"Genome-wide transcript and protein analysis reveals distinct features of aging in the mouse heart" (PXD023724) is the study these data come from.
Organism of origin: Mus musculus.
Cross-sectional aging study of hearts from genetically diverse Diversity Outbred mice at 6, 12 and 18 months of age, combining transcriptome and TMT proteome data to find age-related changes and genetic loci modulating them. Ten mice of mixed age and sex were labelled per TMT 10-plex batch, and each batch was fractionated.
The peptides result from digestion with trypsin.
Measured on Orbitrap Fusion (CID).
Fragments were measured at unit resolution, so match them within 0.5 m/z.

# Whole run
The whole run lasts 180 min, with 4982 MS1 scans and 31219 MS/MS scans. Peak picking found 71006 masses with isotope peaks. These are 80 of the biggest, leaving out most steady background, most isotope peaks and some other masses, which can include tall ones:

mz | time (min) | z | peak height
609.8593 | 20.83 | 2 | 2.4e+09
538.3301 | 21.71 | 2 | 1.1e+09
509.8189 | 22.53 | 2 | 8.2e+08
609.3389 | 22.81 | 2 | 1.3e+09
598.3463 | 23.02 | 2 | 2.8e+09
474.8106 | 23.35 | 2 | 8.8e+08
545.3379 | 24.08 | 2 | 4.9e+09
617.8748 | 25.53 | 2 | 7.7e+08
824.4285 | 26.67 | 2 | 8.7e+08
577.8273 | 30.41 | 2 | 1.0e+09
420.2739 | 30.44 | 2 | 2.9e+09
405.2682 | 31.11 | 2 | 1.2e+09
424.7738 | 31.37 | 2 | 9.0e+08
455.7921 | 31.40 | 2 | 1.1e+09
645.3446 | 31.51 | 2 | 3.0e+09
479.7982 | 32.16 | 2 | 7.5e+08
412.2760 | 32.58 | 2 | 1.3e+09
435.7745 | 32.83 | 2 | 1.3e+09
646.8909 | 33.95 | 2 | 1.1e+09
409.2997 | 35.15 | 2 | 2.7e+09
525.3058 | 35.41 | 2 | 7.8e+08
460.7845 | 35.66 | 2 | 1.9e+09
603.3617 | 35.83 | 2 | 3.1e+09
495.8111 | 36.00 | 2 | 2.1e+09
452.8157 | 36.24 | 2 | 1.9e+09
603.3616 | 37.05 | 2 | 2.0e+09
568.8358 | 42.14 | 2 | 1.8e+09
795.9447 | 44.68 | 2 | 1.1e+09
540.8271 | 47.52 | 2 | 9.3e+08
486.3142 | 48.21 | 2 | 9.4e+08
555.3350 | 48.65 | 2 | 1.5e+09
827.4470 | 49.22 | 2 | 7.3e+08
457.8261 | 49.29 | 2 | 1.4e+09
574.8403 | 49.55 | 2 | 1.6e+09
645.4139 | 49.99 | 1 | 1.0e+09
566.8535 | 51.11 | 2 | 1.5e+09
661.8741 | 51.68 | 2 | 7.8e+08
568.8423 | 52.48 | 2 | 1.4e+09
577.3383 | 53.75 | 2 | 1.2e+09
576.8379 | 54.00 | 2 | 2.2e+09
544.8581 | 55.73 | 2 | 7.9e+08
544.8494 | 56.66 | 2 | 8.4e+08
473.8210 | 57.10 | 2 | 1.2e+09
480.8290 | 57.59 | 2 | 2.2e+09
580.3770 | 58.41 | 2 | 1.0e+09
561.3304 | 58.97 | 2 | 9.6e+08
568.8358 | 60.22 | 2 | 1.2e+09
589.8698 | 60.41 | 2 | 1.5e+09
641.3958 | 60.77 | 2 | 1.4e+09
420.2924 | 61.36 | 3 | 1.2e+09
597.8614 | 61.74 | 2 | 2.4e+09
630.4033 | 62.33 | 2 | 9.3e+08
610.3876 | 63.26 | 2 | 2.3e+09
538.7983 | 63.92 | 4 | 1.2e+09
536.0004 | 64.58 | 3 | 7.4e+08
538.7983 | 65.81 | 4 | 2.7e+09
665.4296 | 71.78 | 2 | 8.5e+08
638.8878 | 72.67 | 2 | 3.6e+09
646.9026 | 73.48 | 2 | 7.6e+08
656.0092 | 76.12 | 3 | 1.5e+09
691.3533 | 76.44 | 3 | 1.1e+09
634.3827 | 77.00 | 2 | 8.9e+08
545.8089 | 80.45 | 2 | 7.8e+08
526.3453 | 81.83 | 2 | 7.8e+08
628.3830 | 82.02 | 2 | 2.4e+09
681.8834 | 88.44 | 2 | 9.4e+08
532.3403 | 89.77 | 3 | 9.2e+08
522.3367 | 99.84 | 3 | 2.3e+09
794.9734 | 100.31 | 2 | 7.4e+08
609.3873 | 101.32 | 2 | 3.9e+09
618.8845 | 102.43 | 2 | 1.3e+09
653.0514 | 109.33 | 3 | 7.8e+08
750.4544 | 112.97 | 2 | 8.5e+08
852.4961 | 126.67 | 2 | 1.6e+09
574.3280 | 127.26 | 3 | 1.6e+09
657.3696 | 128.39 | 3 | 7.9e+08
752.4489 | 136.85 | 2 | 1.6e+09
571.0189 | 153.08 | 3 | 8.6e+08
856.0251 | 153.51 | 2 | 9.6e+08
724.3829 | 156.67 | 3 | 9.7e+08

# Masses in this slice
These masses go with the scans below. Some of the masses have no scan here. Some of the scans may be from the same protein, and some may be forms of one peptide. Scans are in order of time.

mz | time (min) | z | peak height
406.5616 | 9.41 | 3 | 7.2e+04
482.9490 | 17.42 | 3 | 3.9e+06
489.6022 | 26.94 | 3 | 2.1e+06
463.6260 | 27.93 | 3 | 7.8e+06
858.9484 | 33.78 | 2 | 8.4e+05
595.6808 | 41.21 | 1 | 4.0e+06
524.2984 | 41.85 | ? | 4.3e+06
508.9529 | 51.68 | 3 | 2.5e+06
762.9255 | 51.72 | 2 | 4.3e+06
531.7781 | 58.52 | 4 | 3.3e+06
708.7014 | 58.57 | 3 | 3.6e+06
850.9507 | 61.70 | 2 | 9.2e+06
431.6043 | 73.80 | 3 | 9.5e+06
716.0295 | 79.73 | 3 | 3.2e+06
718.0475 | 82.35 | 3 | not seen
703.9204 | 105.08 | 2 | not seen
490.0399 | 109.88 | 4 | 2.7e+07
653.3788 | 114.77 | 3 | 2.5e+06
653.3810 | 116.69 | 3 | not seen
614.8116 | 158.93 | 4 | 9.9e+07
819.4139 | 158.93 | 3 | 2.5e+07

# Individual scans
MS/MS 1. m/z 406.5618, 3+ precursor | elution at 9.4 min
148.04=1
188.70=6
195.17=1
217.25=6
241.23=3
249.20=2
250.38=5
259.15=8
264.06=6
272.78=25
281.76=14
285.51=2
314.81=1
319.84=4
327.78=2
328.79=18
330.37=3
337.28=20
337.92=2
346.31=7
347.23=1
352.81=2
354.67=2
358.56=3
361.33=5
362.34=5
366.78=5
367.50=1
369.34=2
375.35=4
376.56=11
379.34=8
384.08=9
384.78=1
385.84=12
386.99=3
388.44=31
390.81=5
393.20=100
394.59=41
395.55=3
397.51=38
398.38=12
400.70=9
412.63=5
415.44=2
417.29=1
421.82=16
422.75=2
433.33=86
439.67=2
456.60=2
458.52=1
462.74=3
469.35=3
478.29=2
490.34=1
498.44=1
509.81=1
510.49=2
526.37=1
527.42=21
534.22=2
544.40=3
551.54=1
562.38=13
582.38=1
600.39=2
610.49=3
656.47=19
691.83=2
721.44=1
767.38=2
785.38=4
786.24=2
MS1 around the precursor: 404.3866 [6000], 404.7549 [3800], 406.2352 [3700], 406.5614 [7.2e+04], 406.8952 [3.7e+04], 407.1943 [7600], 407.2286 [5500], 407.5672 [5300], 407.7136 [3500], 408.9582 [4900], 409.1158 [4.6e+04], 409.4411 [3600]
Peptide: RQLEEEGK[TMT6plex] [0.99]
Fragment assignments:
m/z 217.25: y2 2+
m/z 281.76: y3 2+
m/z 328.79: b5 2+
m/z 337.28: y4-H2O 2+
m/z 346.31: y4 2+
m/z 376.56: y1
m/z 393.20: b6 2+
m/z 400.70: precursor-H2O 3+
m/z 421.82: b7 2+
m/z 433.33: y2
m/z 527.42: b4
m/z 544.40: y3-H2O
m/z 562.38: y3
m/z 656.47: b5

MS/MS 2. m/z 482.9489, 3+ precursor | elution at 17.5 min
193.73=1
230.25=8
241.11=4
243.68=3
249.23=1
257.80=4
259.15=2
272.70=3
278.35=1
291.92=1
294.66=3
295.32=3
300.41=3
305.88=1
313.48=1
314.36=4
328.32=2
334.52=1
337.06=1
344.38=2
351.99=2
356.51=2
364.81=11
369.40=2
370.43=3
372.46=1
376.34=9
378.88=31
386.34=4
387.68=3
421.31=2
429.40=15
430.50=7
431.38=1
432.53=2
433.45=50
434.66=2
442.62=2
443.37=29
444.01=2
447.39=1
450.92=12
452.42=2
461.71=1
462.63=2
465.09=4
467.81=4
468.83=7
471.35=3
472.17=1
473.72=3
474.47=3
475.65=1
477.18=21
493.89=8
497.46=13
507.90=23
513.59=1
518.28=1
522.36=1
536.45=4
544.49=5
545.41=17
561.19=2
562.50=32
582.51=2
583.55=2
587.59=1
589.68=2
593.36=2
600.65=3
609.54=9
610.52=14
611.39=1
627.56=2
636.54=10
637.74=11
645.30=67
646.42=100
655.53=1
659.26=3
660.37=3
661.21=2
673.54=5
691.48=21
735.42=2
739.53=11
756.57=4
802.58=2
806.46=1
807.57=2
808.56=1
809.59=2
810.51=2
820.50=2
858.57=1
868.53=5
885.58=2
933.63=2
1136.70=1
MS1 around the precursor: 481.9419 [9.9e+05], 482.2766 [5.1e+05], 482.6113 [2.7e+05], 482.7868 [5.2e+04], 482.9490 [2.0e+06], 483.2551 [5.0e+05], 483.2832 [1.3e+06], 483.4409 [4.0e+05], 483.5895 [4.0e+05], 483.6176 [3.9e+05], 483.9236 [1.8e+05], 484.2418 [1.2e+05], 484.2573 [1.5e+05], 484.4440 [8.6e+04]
Relative to scan 1, this peptide measures about 229.16 Da heavier. Recurring here: scan 1's y1, y2 and y3. Shifted by that mass, divided by the ion's charge: scan 1's b4 to 756.57, b5 to 885.58, b5 2+ to 443.37, b6 2+ to 507.90, b7 2+ to 536.45.
Peptide: [TMT6plex]-RQLEEEGK[TMT6plex] [0.99]
Fragment assignments:
m/z 257.80: b2 2+
m/z 314.36: b3 2+
m/z 376.34: y1
m/z 378.88: b4 2+
m/z 386.34: b1
m/z 433.45: y2
m/z 443.37: b5 2+
m/z 477.18: precursor-H2O 3+
m/z 497.46: b2-NH3
m/z 507.90: b6 2+
m/z 536.45: b7 2+
m/z 544.49: y3-H2O
m/z 545.41: y3-NH3
m/z 562.50: y3
m/z 609.54: b3-H2O
m/z 610.52: b3-NH3
m/z 611.39: b3-NH3 isotope
m/z 627.56: b3
m/z 691.48: y4
m/z 739.53: b4-NH3
m/z 756.57: b4
m/z 820.50: y5
m/z 885.58: b5

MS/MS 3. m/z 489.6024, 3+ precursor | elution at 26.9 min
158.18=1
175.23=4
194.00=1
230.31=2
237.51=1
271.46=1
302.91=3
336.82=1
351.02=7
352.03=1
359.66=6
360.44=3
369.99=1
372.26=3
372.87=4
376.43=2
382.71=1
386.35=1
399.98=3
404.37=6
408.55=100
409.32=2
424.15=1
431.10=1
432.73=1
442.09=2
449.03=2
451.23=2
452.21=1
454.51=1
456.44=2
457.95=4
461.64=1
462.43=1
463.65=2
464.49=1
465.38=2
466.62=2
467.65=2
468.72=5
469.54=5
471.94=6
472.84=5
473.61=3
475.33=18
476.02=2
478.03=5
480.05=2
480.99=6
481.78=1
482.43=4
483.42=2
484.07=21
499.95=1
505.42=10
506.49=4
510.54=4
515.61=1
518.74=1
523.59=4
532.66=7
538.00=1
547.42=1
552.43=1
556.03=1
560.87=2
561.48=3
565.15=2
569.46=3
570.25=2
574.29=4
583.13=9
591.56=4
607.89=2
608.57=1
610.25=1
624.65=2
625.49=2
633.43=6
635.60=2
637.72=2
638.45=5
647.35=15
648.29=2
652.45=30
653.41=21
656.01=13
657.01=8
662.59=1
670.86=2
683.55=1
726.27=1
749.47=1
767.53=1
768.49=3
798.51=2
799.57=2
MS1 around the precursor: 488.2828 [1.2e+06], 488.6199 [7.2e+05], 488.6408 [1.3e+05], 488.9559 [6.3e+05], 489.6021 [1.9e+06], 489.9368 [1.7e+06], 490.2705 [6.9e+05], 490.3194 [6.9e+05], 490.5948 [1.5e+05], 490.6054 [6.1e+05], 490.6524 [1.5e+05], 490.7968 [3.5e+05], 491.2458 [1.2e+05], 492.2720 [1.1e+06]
Peptide: [TMT6plex]-RSLNDFTTQR [0.99]
Fragment assignments:
m/z 175.23: y1
m/z 404.37: y3
m/z 408.55: b5 2+
m/z 484.07: precursor-H2O 3+
m/z 505.42: y4
m/z 506.49: y4 isotope
m/z 583.13: b8 2+
m/z 652.45: y5

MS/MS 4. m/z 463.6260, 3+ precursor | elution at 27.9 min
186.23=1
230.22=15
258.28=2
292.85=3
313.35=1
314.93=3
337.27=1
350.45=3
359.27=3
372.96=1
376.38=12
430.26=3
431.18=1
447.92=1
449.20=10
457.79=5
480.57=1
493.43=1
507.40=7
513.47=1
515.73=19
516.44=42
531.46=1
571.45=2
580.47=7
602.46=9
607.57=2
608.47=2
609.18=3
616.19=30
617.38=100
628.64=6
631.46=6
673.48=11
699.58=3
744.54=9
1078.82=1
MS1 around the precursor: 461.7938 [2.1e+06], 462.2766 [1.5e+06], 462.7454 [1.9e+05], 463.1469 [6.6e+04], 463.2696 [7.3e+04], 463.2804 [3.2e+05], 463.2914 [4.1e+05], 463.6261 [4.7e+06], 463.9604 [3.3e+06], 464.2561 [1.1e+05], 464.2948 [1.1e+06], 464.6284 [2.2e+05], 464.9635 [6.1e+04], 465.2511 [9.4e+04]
Peptide: [TMT6plex]-EATAAALRK[TMT6plex] [0.99]
Fragment assignments:
m/z 292.85: b4-H2O 2+
m/z 359.27: b1
m/z 376.38: y1
m/z 430.26: b2
m/z 457.79: precursor-H2O 3+
m/z 515.73: y8 2+
m/z 602.46: b4
m/z 628.64: y3-NH3
m/z 673.48: b5
m/z 699.58: y4-NH3
m/z 744.54: b6

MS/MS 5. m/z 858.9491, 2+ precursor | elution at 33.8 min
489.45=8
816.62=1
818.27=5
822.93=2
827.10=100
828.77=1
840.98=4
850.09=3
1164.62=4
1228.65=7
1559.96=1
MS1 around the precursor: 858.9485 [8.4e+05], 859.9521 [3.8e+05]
Peptide: [TMT6plex]-SYTQQM[Oxidation]EDLK[TMT6plex] [0.50]
Fragment assignments:
m/z 489.45: y2
m/z 850.09: precursor-H2O 2+
m/z 1228.65: b8

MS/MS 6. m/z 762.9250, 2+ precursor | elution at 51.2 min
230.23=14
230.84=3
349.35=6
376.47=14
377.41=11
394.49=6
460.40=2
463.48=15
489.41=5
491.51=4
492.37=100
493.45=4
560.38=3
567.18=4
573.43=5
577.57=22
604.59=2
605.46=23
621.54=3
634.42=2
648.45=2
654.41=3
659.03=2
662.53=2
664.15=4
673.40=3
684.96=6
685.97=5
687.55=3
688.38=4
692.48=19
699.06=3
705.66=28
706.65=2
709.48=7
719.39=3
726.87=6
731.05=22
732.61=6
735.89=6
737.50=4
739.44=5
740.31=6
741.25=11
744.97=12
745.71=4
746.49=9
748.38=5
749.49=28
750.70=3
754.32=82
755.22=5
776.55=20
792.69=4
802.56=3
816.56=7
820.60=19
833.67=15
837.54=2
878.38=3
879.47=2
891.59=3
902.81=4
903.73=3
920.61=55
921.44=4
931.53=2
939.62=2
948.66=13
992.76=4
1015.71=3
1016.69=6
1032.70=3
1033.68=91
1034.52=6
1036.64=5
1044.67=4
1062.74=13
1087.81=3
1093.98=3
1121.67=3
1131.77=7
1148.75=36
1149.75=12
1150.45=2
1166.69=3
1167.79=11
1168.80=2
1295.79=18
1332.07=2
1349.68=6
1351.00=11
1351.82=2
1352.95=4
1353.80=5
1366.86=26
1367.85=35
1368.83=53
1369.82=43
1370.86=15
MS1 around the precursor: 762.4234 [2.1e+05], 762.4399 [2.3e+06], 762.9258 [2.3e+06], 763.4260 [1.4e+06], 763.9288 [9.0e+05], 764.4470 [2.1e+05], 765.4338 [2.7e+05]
Peptide: [TMT6plex]-FDISQQNSK[TMT6plex] [0.99]
Fragment assignments:
m/z 349.35: a1
m/z 376.47: y1
m/z 377.41: b1
m/z 463.48: y2
m/z 492.37: b2
m/z 493.45: b2 isotope
m/z 577.57: y3 or a3
m/z 605.46: b3
m/z 687.55: y4-H2O
m/z 692.48: b4
m/z 705.66: y4
m/z 706.65: y4 isotope
m/z 754.32: precursor-H2O 2+
m/z 802.56: b5-H2O
m/z 816.56: y5-NH3
m/z 820.60: b5
m/z 833.67: y5
m/z 920.61: y6
m/z 921.44: y6 isotope
m/z 931.53: b6-NH3
m/z 948.66: b6
m/z 1015.71: y7-H2O
m/z 1016.69: y7-NH3
m/z 1033.68: y7
m/z 1034.52: y7 isotope
m/z 1044.67: b7-H2O
m/z 1062.74: b7
m/z 1148.75: y8
m/z 1149.75: b8

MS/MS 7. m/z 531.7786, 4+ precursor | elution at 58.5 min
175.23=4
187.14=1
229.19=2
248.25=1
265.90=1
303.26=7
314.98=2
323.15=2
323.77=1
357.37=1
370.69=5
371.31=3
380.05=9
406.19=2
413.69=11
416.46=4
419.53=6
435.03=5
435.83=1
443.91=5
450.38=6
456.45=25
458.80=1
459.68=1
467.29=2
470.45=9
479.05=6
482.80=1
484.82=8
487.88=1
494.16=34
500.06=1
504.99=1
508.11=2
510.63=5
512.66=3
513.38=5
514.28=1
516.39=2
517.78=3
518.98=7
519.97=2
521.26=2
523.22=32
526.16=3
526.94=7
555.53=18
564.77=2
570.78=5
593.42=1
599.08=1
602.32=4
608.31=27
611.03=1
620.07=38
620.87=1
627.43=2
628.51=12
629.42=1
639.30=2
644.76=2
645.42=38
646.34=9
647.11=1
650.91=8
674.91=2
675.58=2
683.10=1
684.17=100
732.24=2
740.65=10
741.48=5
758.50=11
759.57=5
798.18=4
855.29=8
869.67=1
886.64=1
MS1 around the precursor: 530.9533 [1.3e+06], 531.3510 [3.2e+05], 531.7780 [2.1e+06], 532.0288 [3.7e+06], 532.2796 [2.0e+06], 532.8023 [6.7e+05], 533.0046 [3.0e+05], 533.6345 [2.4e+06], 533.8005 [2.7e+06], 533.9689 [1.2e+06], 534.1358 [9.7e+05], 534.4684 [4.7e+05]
Peptide: [TMT6plex]-HADSVAELGEQIDNLQR [0.99]
Fragment assignments:
m/z 175.23: y1
m/z 303.26: y2
m/z 380.05: y6 2+
m/z 416.46: y3
m/z 443.91: y7 2+
m/z 470.45: b7 2+
m/z 513.38: y4-NH3
m/z 514.28: y4-NH3 isotope
m/z 526.94: b8 2+
m/z 555.53: b9 2+
m/z 620.07: b10 2+
m/z 628.51: y5-NH3
m/z 629.42: y5-NH3 isotope
m/z 645.42: y5
m/z 646.34: y5 isotope
m/z 684.17: b11 2+
m/z 740.65: b12 2+
m/z 758.50: y6
m/z 759.57: y6 isotope
m/z 798.18: b13 2+

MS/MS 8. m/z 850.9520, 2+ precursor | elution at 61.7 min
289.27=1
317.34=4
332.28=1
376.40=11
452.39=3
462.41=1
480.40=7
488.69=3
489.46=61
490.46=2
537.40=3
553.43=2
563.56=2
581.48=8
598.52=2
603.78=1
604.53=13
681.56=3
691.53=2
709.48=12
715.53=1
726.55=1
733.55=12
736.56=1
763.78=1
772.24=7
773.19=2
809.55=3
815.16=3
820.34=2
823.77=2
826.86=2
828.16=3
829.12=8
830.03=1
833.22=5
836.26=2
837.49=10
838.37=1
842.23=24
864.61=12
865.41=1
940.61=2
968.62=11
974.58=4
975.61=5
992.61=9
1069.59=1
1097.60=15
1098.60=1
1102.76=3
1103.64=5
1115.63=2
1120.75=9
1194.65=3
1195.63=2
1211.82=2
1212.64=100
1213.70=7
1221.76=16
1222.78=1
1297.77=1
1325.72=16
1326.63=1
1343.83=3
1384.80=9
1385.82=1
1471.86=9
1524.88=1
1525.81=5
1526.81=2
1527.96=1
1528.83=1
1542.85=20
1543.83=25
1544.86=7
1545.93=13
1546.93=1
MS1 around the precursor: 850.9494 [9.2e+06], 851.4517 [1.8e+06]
Peptide: [TMT6plex]-SYTQQMEDLK[TMT6plex] [0.99]
Fragment assignments:
m/z 317.34: b1
m/z 376.40: y1
m/z 452.39: a2
m/z 480.40: b2
m/z 489.46: y2
m/z 490.46: y2 isotope
m/z 563.56: b3-H2O
m/z 581.48: b3
m/z 604.53: y3
m/z 681.56: a4
m/z 709.48: b4
m/z 733.55: y4
m/z 809.55: a5
m/z 837.49: b5
m/z 838.37: b5 isotope
m/z 842.23: precursor-H2O 2+
m/z 864.61: y5
m/z 865.41: y5 isotope
m/z 968.62: b6
m/z 974.58: y6-H2O
m/z 975.61: y6-NH3
m/z 992.61: y6
m/z 1097.60: b7
m/z 1098.60: b7 isotope
m/z 1102.76: y7-H2O
m/z 1103.64: y7-NH3
m/z 1120.75: y7
m/z 1194.65: b8-H2O
m/z 1212.64: b8
m/z 1213.70: b8 isotope
m/z 1221.76: y8
m/z 1222.78: y8 isotope
m/z 1325.72: b9
m/z 1326.63: b9 isotope
m/z 1384.80: y9
m/z 1385.82: y9 isotope

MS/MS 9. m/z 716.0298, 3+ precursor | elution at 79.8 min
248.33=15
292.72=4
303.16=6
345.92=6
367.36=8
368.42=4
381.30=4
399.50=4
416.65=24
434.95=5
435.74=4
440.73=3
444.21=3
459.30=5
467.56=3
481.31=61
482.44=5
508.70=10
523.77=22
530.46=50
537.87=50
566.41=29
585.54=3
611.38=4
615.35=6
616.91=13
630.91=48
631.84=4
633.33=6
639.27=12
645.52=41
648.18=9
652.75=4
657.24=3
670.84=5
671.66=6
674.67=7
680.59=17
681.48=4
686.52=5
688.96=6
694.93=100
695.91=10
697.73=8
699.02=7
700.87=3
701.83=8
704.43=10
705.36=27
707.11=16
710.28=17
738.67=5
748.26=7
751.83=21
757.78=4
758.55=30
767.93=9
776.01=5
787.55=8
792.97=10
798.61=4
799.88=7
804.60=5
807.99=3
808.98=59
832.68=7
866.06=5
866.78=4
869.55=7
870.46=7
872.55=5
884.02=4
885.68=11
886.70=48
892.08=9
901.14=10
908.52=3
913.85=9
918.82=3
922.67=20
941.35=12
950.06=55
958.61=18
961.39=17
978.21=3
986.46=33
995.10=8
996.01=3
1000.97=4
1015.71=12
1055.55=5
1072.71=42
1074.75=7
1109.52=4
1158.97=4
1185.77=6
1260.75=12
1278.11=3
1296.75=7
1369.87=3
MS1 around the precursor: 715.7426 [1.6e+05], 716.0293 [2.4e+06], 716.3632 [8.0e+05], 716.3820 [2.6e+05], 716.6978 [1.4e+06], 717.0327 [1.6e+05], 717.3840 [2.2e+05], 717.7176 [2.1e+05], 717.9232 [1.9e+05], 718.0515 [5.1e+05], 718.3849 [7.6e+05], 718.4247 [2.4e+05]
Relative to scan 7, the neutral mass is about 21.98 Da heavier. Shared peaks include that scan's y5 and y6. Shifted by that mass, divided by the ion's charge: scan 7's b7 2+ to 481.31, b8 2+ to 537.87, b9 2+ to 566.41, b10 2+ to 630.91, b11 2+ to 694.93.
Peptide: [TMT6plex]-HADSVAELGEQIDNLQR plus a sodium ion in place of a proton (+21.982 Da), site not determined [0.90]
Fragment assignments:
m/z 367.36: b1
m/z 381.30: b5 2+
m/z 481.31: b7 2+
m/z 508.70: y8 2+
m/z 530.46: y4
m/z 537.87: b8 2+
m/z 566.41: b9 2+
m/z 630.91: b10 2+
m/z 645.52: y5
m/z 694.93: b11 2+
m/z 710.28: precursor-H2O 3+
m/z 751.83: b12 2+
m/z 758.55: y6
m/z 804.60: a6
m/z 808.98: b13 2+
m/z 832.68: b6
m/z 866.06: b14 2+
m/z 869.55: y7-NH3
m/z 886.70: y7
m/z 922.67: b15 2+
m/z 986.46: b16 2+
m/z 1015.71: y8
m/z 1072.71: y9
m/z 1074.75: b8
m/z 1185.77: y10
m/z 1260.75: b10

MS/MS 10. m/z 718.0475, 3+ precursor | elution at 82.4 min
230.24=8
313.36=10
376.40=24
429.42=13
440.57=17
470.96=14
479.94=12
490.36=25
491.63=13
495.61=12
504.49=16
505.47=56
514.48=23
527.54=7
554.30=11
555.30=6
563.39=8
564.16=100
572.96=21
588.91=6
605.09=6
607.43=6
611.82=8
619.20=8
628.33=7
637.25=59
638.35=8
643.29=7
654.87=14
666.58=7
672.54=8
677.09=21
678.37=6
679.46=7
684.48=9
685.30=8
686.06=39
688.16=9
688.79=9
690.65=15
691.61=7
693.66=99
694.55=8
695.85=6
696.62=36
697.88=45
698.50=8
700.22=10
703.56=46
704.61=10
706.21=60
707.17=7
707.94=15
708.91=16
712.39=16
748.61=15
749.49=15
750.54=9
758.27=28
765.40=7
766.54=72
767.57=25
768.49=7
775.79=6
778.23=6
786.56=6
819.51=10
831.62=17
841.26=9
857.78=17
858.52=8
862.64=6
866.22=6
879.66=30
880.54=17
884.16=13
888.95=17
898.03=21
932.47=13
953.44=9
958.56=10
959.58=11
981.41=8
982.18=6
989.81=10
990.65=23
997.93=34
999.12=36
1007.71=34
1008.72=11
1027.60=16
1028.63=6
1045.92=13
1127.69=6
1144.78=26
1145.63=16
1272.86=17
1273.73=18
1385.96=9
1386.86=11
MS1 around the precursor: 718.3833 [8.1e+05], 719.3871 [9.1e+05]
Peptide: [TMT6plex]-LEEAGGATSVQ[Deamidated]IEM[Oxidation]NK[TMT6plex] [0.50] or [TMT6plex]-LEEAGGATSVQIEM[Oxidation]N[Deamidated]K[TMT6plex] [0.35]
Fragment assignments under the best match:
m/z 376.40: y1
m/z 440.57: y5 2+
m/z 470.96: b8-H2O 2+
m/z 479.94: b8 2+
m/z 490.36: y2
m/z 514.48: b9-H2O 2+
m/z 564.16: b10-H2O 2+
m/z 572.96: b10 2+
m/z 588.91: y8-H2O 2+
m/z 637.25: y3 or b11 2+
m/z 672.54: b4
m/z 693.66: b12 2+
m/z 703.56: y11-H2O 2+
m/z 749.49: y4-NH3 or b13-H2O 2+
m/z 766.54: y4
m/z 767.57: y4 isotope
m/z 786.56: b6
m/z 841.26: y14 2+
m/z 862.64: y5-NH3
m/z 879.66: y5
m/z 880.54: y5 isotope
m/z 888.95: b15 2+
m/z 958.56: b8
m/z 990.65: y6-H2O
m/z 1144.78: b10
m/z 1145.63: b10 isotope
m/z 1273.73: b11
m/z 1386.86: b12

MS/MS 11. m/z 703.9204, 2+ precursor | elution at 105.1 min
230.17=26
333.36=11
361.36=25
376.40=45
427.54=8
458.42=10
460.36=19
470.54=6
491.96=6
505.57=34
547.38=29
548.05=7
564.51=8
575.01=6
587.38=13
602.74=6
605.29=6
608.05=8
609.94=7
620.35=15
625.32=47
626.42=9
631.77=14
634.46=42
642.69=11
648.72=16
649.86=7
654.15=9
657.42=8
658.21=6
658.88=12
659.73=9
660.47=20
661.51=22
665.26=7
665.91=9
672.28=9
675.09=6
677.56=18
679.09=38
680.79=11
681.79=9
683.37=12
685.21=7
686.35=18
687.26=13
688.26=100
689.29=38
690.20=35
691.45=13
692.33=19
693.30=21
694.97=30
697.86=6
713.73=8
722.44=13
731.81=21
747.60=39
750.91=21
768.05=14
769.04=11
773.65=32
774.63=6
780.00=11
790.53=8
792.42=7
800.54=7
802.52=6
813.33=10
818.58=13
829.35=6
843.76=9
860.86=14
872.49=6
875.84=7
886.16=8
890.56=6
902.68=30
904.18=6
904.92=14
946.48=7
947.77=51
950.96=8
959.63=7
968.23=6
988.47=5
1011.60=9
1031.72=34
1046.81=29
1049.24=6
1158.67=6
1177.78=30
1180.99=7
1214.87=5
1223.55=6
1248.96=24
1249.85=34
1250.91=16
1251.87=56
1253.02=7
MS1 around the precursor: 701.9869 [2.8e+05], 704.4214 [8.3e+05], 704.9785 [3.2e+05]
Peptide: [TMT6plex]-MVSLLQ[Deamidated]EK[TMT6plex] [0.99]
Fragment assignments:
m/z 333.36: a1
m/z 361.36: b1
m/z 376.40: y1
m/z 460.36: b2
m/z 505.57: y2
m/z 547.38: b3
m/z 634.46: y3
m/z 660.47: b4
m/z 694.97: precursor-H2O 2+
m/z 747.60: y4
m/z 773.65: b5
m/z 774.63: b5 isotope
m/z 902.68: b6
m/z 947.77: y6
m/z 1031.72: b7
m/z 1046.81: y7

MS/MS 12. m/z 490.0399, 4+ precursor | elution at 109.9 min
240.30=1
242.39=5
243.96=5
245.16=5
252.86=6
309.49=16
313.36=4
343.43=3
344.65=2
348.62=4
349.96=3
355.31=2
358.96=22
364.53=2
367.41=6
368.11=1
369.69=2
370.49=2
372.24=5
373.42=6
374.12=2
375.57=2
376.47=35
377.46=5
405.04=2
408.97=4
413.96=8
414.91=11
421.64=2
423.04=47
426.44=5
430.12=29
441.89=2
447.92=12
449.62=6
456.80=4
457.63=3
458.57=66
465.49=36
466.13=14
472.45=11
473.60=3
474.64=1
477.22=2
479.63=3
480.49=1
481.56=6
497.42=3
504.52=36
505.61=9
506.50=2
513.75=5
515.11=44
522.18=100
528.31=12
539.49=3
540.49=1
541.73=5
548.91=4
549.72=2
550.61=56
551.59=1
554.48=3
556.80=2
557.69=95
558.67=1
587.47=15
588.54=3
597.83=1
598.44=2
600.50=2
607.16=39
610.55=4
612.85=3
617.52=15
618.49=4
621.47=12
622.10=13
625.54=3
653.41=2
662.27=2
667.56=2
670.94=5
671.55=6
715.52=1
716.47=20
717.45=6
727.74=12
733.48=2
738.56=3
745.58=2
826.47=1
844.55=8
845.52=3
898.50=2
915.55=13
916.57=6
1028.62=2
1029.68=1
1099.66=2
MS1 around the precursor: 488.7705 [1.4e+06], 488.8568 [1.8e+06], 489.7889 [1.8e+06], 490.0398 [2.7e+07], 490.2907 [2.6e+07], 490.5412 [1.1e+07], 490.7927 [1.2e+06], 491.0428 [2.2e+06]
Peptide: [TMT6plex]-IEDEQALALQLQK[TMT6plex] [0.99]
Fragment assignments:
m/z 309.49: y3 2+
m/z 343.43: b1
m/z 358.96: b4 2+
m/z 376.47: y1
m/z 377.46: y1 isotope
m/z 423.04: b5 2+
m/z 430.12: y5 2+
m/z 458.57: b6 2+
m/z 465.49: y6 2+
m/z 472.45: b2
m/z 473.60: b2 isotope
m/z 504.52: y2
m/z 505.61: y2 isotope
m/z 515.11: b7 2+
m/z 522.18: y7 2+
m/z 550.61: b8 2+
m/z 557.69: y8 2+
m/z 587.47: b3
m/z 588.54: b3 isotope
m/z 607.16: b9 2+
m/z 617.52: y3
m/z 618.49: y3 isotope
m/z 621.47: y9 2+
m/z 716.47: b4
m/z 717.45: b4 isotope
m/z 727.74: b11 2+
m/z 745.58: y4
m/z 844.55: b5
m/z 845.52: b5 isotope
m/z 915.55: b6
m/z 916.57: b6 isotope

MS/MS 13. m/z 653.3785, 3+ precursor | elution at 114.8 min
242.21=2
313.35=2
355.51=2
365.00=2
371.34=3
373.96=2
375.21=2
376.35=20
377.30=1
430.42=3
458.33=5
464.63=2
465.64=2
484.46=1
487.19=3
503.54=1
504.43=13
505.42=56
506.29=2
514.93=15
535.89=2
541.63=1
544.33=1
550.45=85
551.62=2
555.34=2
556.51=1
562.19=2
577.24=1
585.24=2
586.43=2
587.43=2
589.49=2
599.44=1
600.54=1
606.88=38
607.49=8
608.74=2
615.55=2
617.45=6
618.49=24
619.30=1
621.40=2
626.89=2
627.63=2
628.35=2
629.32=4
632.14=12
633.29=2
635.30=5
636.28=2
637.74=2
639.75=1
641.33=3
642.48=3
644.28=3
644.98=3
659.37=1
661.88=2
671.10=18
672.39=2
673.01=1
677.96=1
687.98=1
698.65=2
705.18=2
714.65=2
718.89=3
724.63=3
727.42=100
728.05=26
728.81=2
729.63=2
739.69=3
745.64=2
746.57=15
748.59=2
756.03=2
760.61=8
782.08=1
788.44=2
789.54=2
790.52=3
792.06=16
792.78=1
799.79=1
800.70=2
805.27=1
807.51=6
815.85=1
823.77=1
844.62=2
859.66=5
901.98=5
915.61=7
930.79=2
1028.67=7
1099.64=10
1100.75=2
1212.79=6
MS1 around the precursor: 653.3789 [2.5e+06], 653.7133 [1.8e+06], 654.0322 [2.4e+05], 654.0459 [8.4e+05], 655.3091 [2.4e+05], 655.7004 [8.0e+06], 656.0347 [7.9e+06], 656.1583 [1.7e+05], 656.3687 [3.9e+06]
Relative to scan 12, the neutral mass is about 0.98 Da heavier. The peaks in common include that scan's b6, b6 2+, b7 2+, b8 2+, b9 2+, b11 2+, y1 and y5 2+.
Peptide: [TMT6plex]-IEDEQALALQLQ[Deamidated]K[TMT6plex] [0.85] or [TMT6plex]-IEDEQALALQ[Deamidated]LQK[TMT6plex] [0.10]
Fragment assignments under the best match:
m/z 373.96: y4 2+
m/z 376.35: y1
m/z 377.30: y1 isotope
m/z 430.42: y5 2+
m/z 458.33: b6 2+
m/z 505.42: y2
m/z 506.29: y2 isotope
m/z 514.93: b7 2+
m/z 550.45: b8 2+
m/z 606.88: b9 2+
m/z 618.49: y3
m/z 619.30: y3 isotope
m/z 671.10: b10 2+
m/z 727.42: b11 2+
m/z 729.63: y4-NH3
m/z 746.57: y4
m/z 792.06: b12 2+
m/z 859.66: y5
m/z 915.61: b6
m/z 1028.67: b7
m/z 1099.64: b8
m/z 1100.75: b8 isotope
m/z 1212.79: b9

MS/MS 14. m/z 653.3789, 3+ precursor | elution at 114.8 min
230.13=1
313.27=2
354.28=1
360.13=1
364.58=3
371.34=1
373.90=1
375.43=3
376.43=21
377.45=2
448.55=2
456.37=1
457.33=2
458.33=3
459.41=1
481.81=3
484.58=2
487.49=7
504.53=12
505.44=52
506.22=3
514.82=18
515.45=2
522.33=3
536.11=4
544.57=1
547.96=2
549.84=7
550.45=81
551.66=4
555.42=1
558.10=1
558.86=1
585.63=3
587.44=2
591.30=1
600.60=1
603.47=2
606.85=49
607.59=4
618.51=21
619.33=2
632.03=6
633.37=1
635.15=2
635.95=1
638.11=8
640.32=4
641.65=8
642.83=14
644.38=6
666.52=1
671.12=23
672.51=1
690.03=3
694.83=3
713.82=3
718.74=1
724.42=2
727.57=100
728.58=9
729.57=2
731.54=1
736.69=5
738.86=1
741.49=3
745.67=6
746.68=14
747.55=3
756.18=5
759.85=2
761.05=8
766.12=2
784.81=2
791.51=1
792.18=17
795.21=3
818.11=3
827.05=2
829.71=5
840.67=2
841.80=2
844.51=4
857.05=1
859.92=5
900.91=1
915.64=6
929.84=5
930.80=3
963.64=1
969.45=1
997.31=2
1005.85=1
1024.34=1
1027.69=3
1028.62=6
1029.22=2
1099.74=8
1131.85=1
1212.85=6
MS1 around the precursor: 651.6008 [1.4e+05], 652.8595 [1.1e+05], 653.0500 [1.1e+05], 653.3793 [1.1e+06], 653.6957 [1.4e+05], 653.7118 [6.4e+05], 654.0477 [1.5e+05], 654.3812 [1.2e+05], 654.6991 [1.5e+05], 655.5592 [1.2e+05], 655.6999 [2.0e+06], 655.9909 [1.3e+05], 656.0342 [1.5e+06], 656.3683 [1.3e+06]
Same precursor as scan 13 and at about the same time. Shared peaks include scan 13's b9 2+, b10 2+, b11 2+, b12 2+, y1, y2, y3 and y4.
Peptide: [TMT6plex]-IEDEQALALQLQ[Deamidated]K[TMT6plex] [0.98]
Fragment assignments:
m/z 376.43: y1
m/z 377.45: y1 isotope
m/z 458.33: b6 2+
m/z 487.49: y2-H2O
m/z 505.44: y2
m/z 514.82: b7 2+
m/z 550.45: b8 2+
m/z 606.85: b9 2+
m/z 618.51: y3
m/z 619.33: y3 isotope
m/z 671.12: b10 2+
m/z 727.57: b11 2+
m/z 746.68: y4
m/z 747.55: y4 isotope
m/z 792.18: b12 2+
m/z 844.51: b5
m/z 915.64: b6
m/z 1028.62: b7
m/z 1099.74: b8
m/z 1212.85: b9

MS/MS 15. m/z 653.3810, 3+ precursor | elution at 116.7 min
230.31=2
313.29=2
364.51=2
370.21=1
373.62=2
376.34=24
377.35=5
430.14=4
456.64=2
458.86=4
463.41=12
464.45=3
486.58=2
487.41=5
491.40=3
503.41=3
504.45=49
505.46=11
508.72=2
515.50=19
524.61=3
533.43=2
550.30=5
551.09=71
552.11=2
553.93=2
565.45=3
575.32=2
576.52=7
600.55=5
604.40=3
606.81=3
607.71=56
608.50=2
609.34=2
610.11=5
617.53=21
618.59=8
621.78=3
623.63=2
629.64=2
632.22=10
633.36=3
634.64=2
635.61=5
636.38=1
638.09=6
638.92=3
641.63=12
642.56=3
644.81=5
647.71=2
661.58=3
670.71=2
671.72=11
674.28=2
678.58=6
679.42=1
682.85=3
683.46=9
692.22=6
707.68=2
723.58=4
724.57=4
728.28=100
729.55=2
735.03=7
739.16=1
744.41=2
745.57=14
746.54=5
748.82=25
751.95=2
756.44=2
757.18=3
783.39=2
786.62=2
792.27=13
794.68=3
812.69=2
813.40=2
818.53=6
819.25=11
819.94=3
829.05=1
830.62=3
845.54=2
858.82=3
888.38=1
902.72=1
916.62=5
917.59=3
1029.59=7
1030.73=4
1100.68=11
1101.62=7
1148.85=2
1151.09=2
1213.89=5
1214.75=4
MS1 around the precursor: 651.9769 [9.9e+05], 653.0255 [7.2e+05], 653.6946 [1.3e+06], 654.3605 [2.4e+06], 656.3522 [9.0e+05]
Compared with scan 12, the neutral mass is about 0.99 Da heavier. The peaks in common include that scan's b6 2+, b7 2+, b8 2+, y1, y2, y3 and y4.
Peptide: [TMT6plex]-IEDEQ[Deamidated]ALALQLQK[TMT6plex] [0.95]
Fragment assignments:
m/z 376.34: y1
m/z 377.35: y1 isotope
m/z 458.86: b6 2+
m/z 487.41: y2-NH3
m/z 504.45: y2
m/z 505.46: y2 isotope
m/z 515.50: b7 2+
m/z 551.09: b8 2+
m/z 607.71: b9 2+
m/z 617.53: y3
m/z 618.59: y3 isotope
m/z 671.72: b10 2+
m/z 728.28: b11 2+
m/z 745.57: y4
m/z 746.54: y4 isotope
m/z 792.27: b12 2+
m/z 916.62: b6
m/z 917.59: b6 isotope
m/z 1029.59: b7
m/z 1030.73: b7 isotope
m/z 1100.68: b8
m/z 1101.62: b8 isotope
m/z 1213.89: b9
m/z 1214.75: b9 isotope

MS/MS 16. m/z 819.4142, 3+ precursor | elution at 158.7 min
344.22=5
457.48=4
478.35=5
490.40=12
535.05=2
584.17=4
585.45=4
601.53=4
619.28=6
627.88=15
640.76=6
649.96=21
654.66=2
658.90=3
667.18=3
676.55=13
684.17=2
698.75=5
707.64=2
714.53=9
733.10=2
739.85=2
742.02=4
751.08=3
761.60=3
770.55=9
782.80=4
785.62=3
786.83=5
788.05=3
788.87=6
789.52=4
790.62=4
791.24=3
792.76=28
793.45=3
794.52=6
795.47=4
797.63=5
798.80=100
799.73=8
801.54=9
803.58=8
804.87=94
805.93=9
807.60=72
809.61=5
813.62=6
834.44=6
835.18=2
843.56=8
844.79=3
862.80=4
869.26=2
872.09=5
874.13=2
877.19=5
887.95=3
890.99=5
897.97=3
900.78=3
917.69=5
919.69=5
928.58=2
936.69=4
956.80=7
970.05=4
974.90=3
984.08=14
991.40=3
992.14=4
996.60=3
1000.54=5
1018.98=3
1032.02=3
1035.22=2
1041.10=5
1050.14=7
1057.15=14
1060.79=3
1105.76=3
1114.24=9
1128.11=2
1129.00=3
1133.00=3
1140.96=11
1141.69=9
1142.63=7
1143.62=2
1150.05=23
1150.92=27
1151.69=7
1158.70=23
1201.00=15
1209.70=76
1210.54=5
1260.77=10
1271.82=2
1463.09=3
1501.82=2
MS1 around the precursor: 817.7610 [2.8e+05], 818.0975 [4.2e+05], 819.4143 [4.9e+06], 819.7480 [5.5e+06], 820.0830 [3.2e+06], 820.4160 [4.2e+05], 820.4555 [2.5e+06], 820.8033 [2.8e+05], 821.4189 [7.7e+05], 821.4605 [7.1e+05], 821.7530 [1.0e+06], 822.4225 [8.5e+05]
Peptide: [TMT6plex]-NLQEEISDLTEQLGEGGK[TMT6plex], carrying a calcium ion in place of two protons (+37.947 Da) at an undetermined site [0.90]
Fragment assignments:
m/z 344.22: b1
m/z 457.48: b2
m/z 490.40: y3
m/z 585.45: b3
m/z 649.96: y10 2+
m/z 676.55: y5
m/z 714.53: b4
m/z 751.08: y12 2+
m/z 770.55: b11 2+
m/z 789.52: y6
m/z 807.60: y13 2+
m/z 834.44: b12 2+
m/z 843.56: b5
m/z 872.09: y14 2+
m/z 890.99: b13 2+
m/z 917.69: y7
m/z 936.69: y15 2+
m/z 984.08: b15 2+
m/z 1000.54: y16 2+
m/z 1041.10: b17 2+
m/z 1057.15: y17 2+
m/z 1141.69: b8-NH3
m/z 1142.63: b8-NH3 isotope
m/z 1158.70: b8
m/z 1271.82: b9

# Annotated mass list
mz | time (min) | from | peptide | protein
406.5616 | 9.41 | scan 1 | RQLEEEGK[TMT6plex] | Myh6
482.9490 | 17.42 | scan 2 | [TMT6plex]-RQLEEEGK[TMT6plex] | Myh6
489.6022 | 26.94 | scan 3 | [TMT6plex]-RSLNDFTTQR | Myh6
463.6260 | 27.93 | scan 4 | [TMT6plex]-EATAAALRK[TMT6plex] | Myh6 (or a close relative)
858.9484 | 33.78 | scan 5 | [TMT6plex]-SYTQQM[Oxidation]EDLK[TMT6plex] (only a guess) | Myh6, if the peptide is right
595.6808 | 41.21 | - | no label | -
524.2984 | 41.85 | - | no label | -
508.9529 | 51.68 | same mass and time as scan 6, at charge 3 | [TMT6plex]-FDISQQNSK[TMT6plex] | Myh6
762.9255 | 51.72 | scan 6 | [TMT6plex]-FDISQQNSK[TMT6plex] | Myh6
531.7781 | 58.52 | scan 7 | [TMT6plex]-HADSVAELGEQIDNLQR | Myh6 (or a close relative)
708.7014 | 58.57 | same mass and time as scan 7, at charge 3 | [TMT6plex]-HADSVAELGEQIDNLQR | Myh6 (or a close relative)
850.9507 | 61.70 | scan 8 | [TMT6plex]-SYTQQMEDLK[TMT6plex] | Myh6
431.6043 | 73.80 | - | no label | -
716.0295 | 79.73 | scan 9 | [TMT6plex]-HADSVAELGEQIDNLQR with a sodium ion in place of a proton (+21.982 Da) (unlocalised) | Myh6 (or a close relative)
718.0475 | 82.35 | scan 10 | [TMT6plex]-LEEAGGATSVQ[Deamidated]IEM[Oxidation]NK[TMT6plex] (site uncertain) | Myh6 (or a close relative)
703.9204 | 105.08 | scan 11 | [TMT6plex]-MVSLLQ[Deamidated]EK[TMT6plex] | Myh6 (or a close relative)
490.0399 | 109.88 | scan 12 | [TMT6plex]-IEDEQALALQLQK[TMT6plex] | Myh6
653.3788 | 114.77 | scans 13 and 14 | [TMT6plex]-IEDEQALALQLQ[Deamidated]K[TMT6plex] | Myh6
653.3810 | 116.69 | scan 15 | [TMT6plex]-IEDEQ[Deamidated]ALALQLQK[TMT6plex] | Myh6
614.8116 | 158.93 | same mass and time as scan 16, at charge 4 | [TMT6plex]-NLQEEISDLTEQLGEGGK[TMT6plex], carrying a calcium ion in place of two protons (+37.947 Da) at an undetermined site | Myh6
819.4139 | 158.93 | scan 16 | [TMT6plex]-NLQEEISDLTEQLGEGGK[TMT6plex] with a calcium ion in place of two protons (+37.947 Da) (unlocalised) | Myh6

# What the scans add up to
- Scans 1, 2, 3, 4, 6, 7, 8, 9, 10, 11, 12, 13, 14, 15 and 16: 10 peptides of Myosin-6 (Myh6, Q02566). These scans cover residues 879-886, 1087-1108, 1152-1167, 1188-1196, 1198-1214, 1270-1279, 1309-1326 and 1506-1523 of its 1938 residues. 4 of the peptides could also come from a close relative. Scan 5 may belong here too.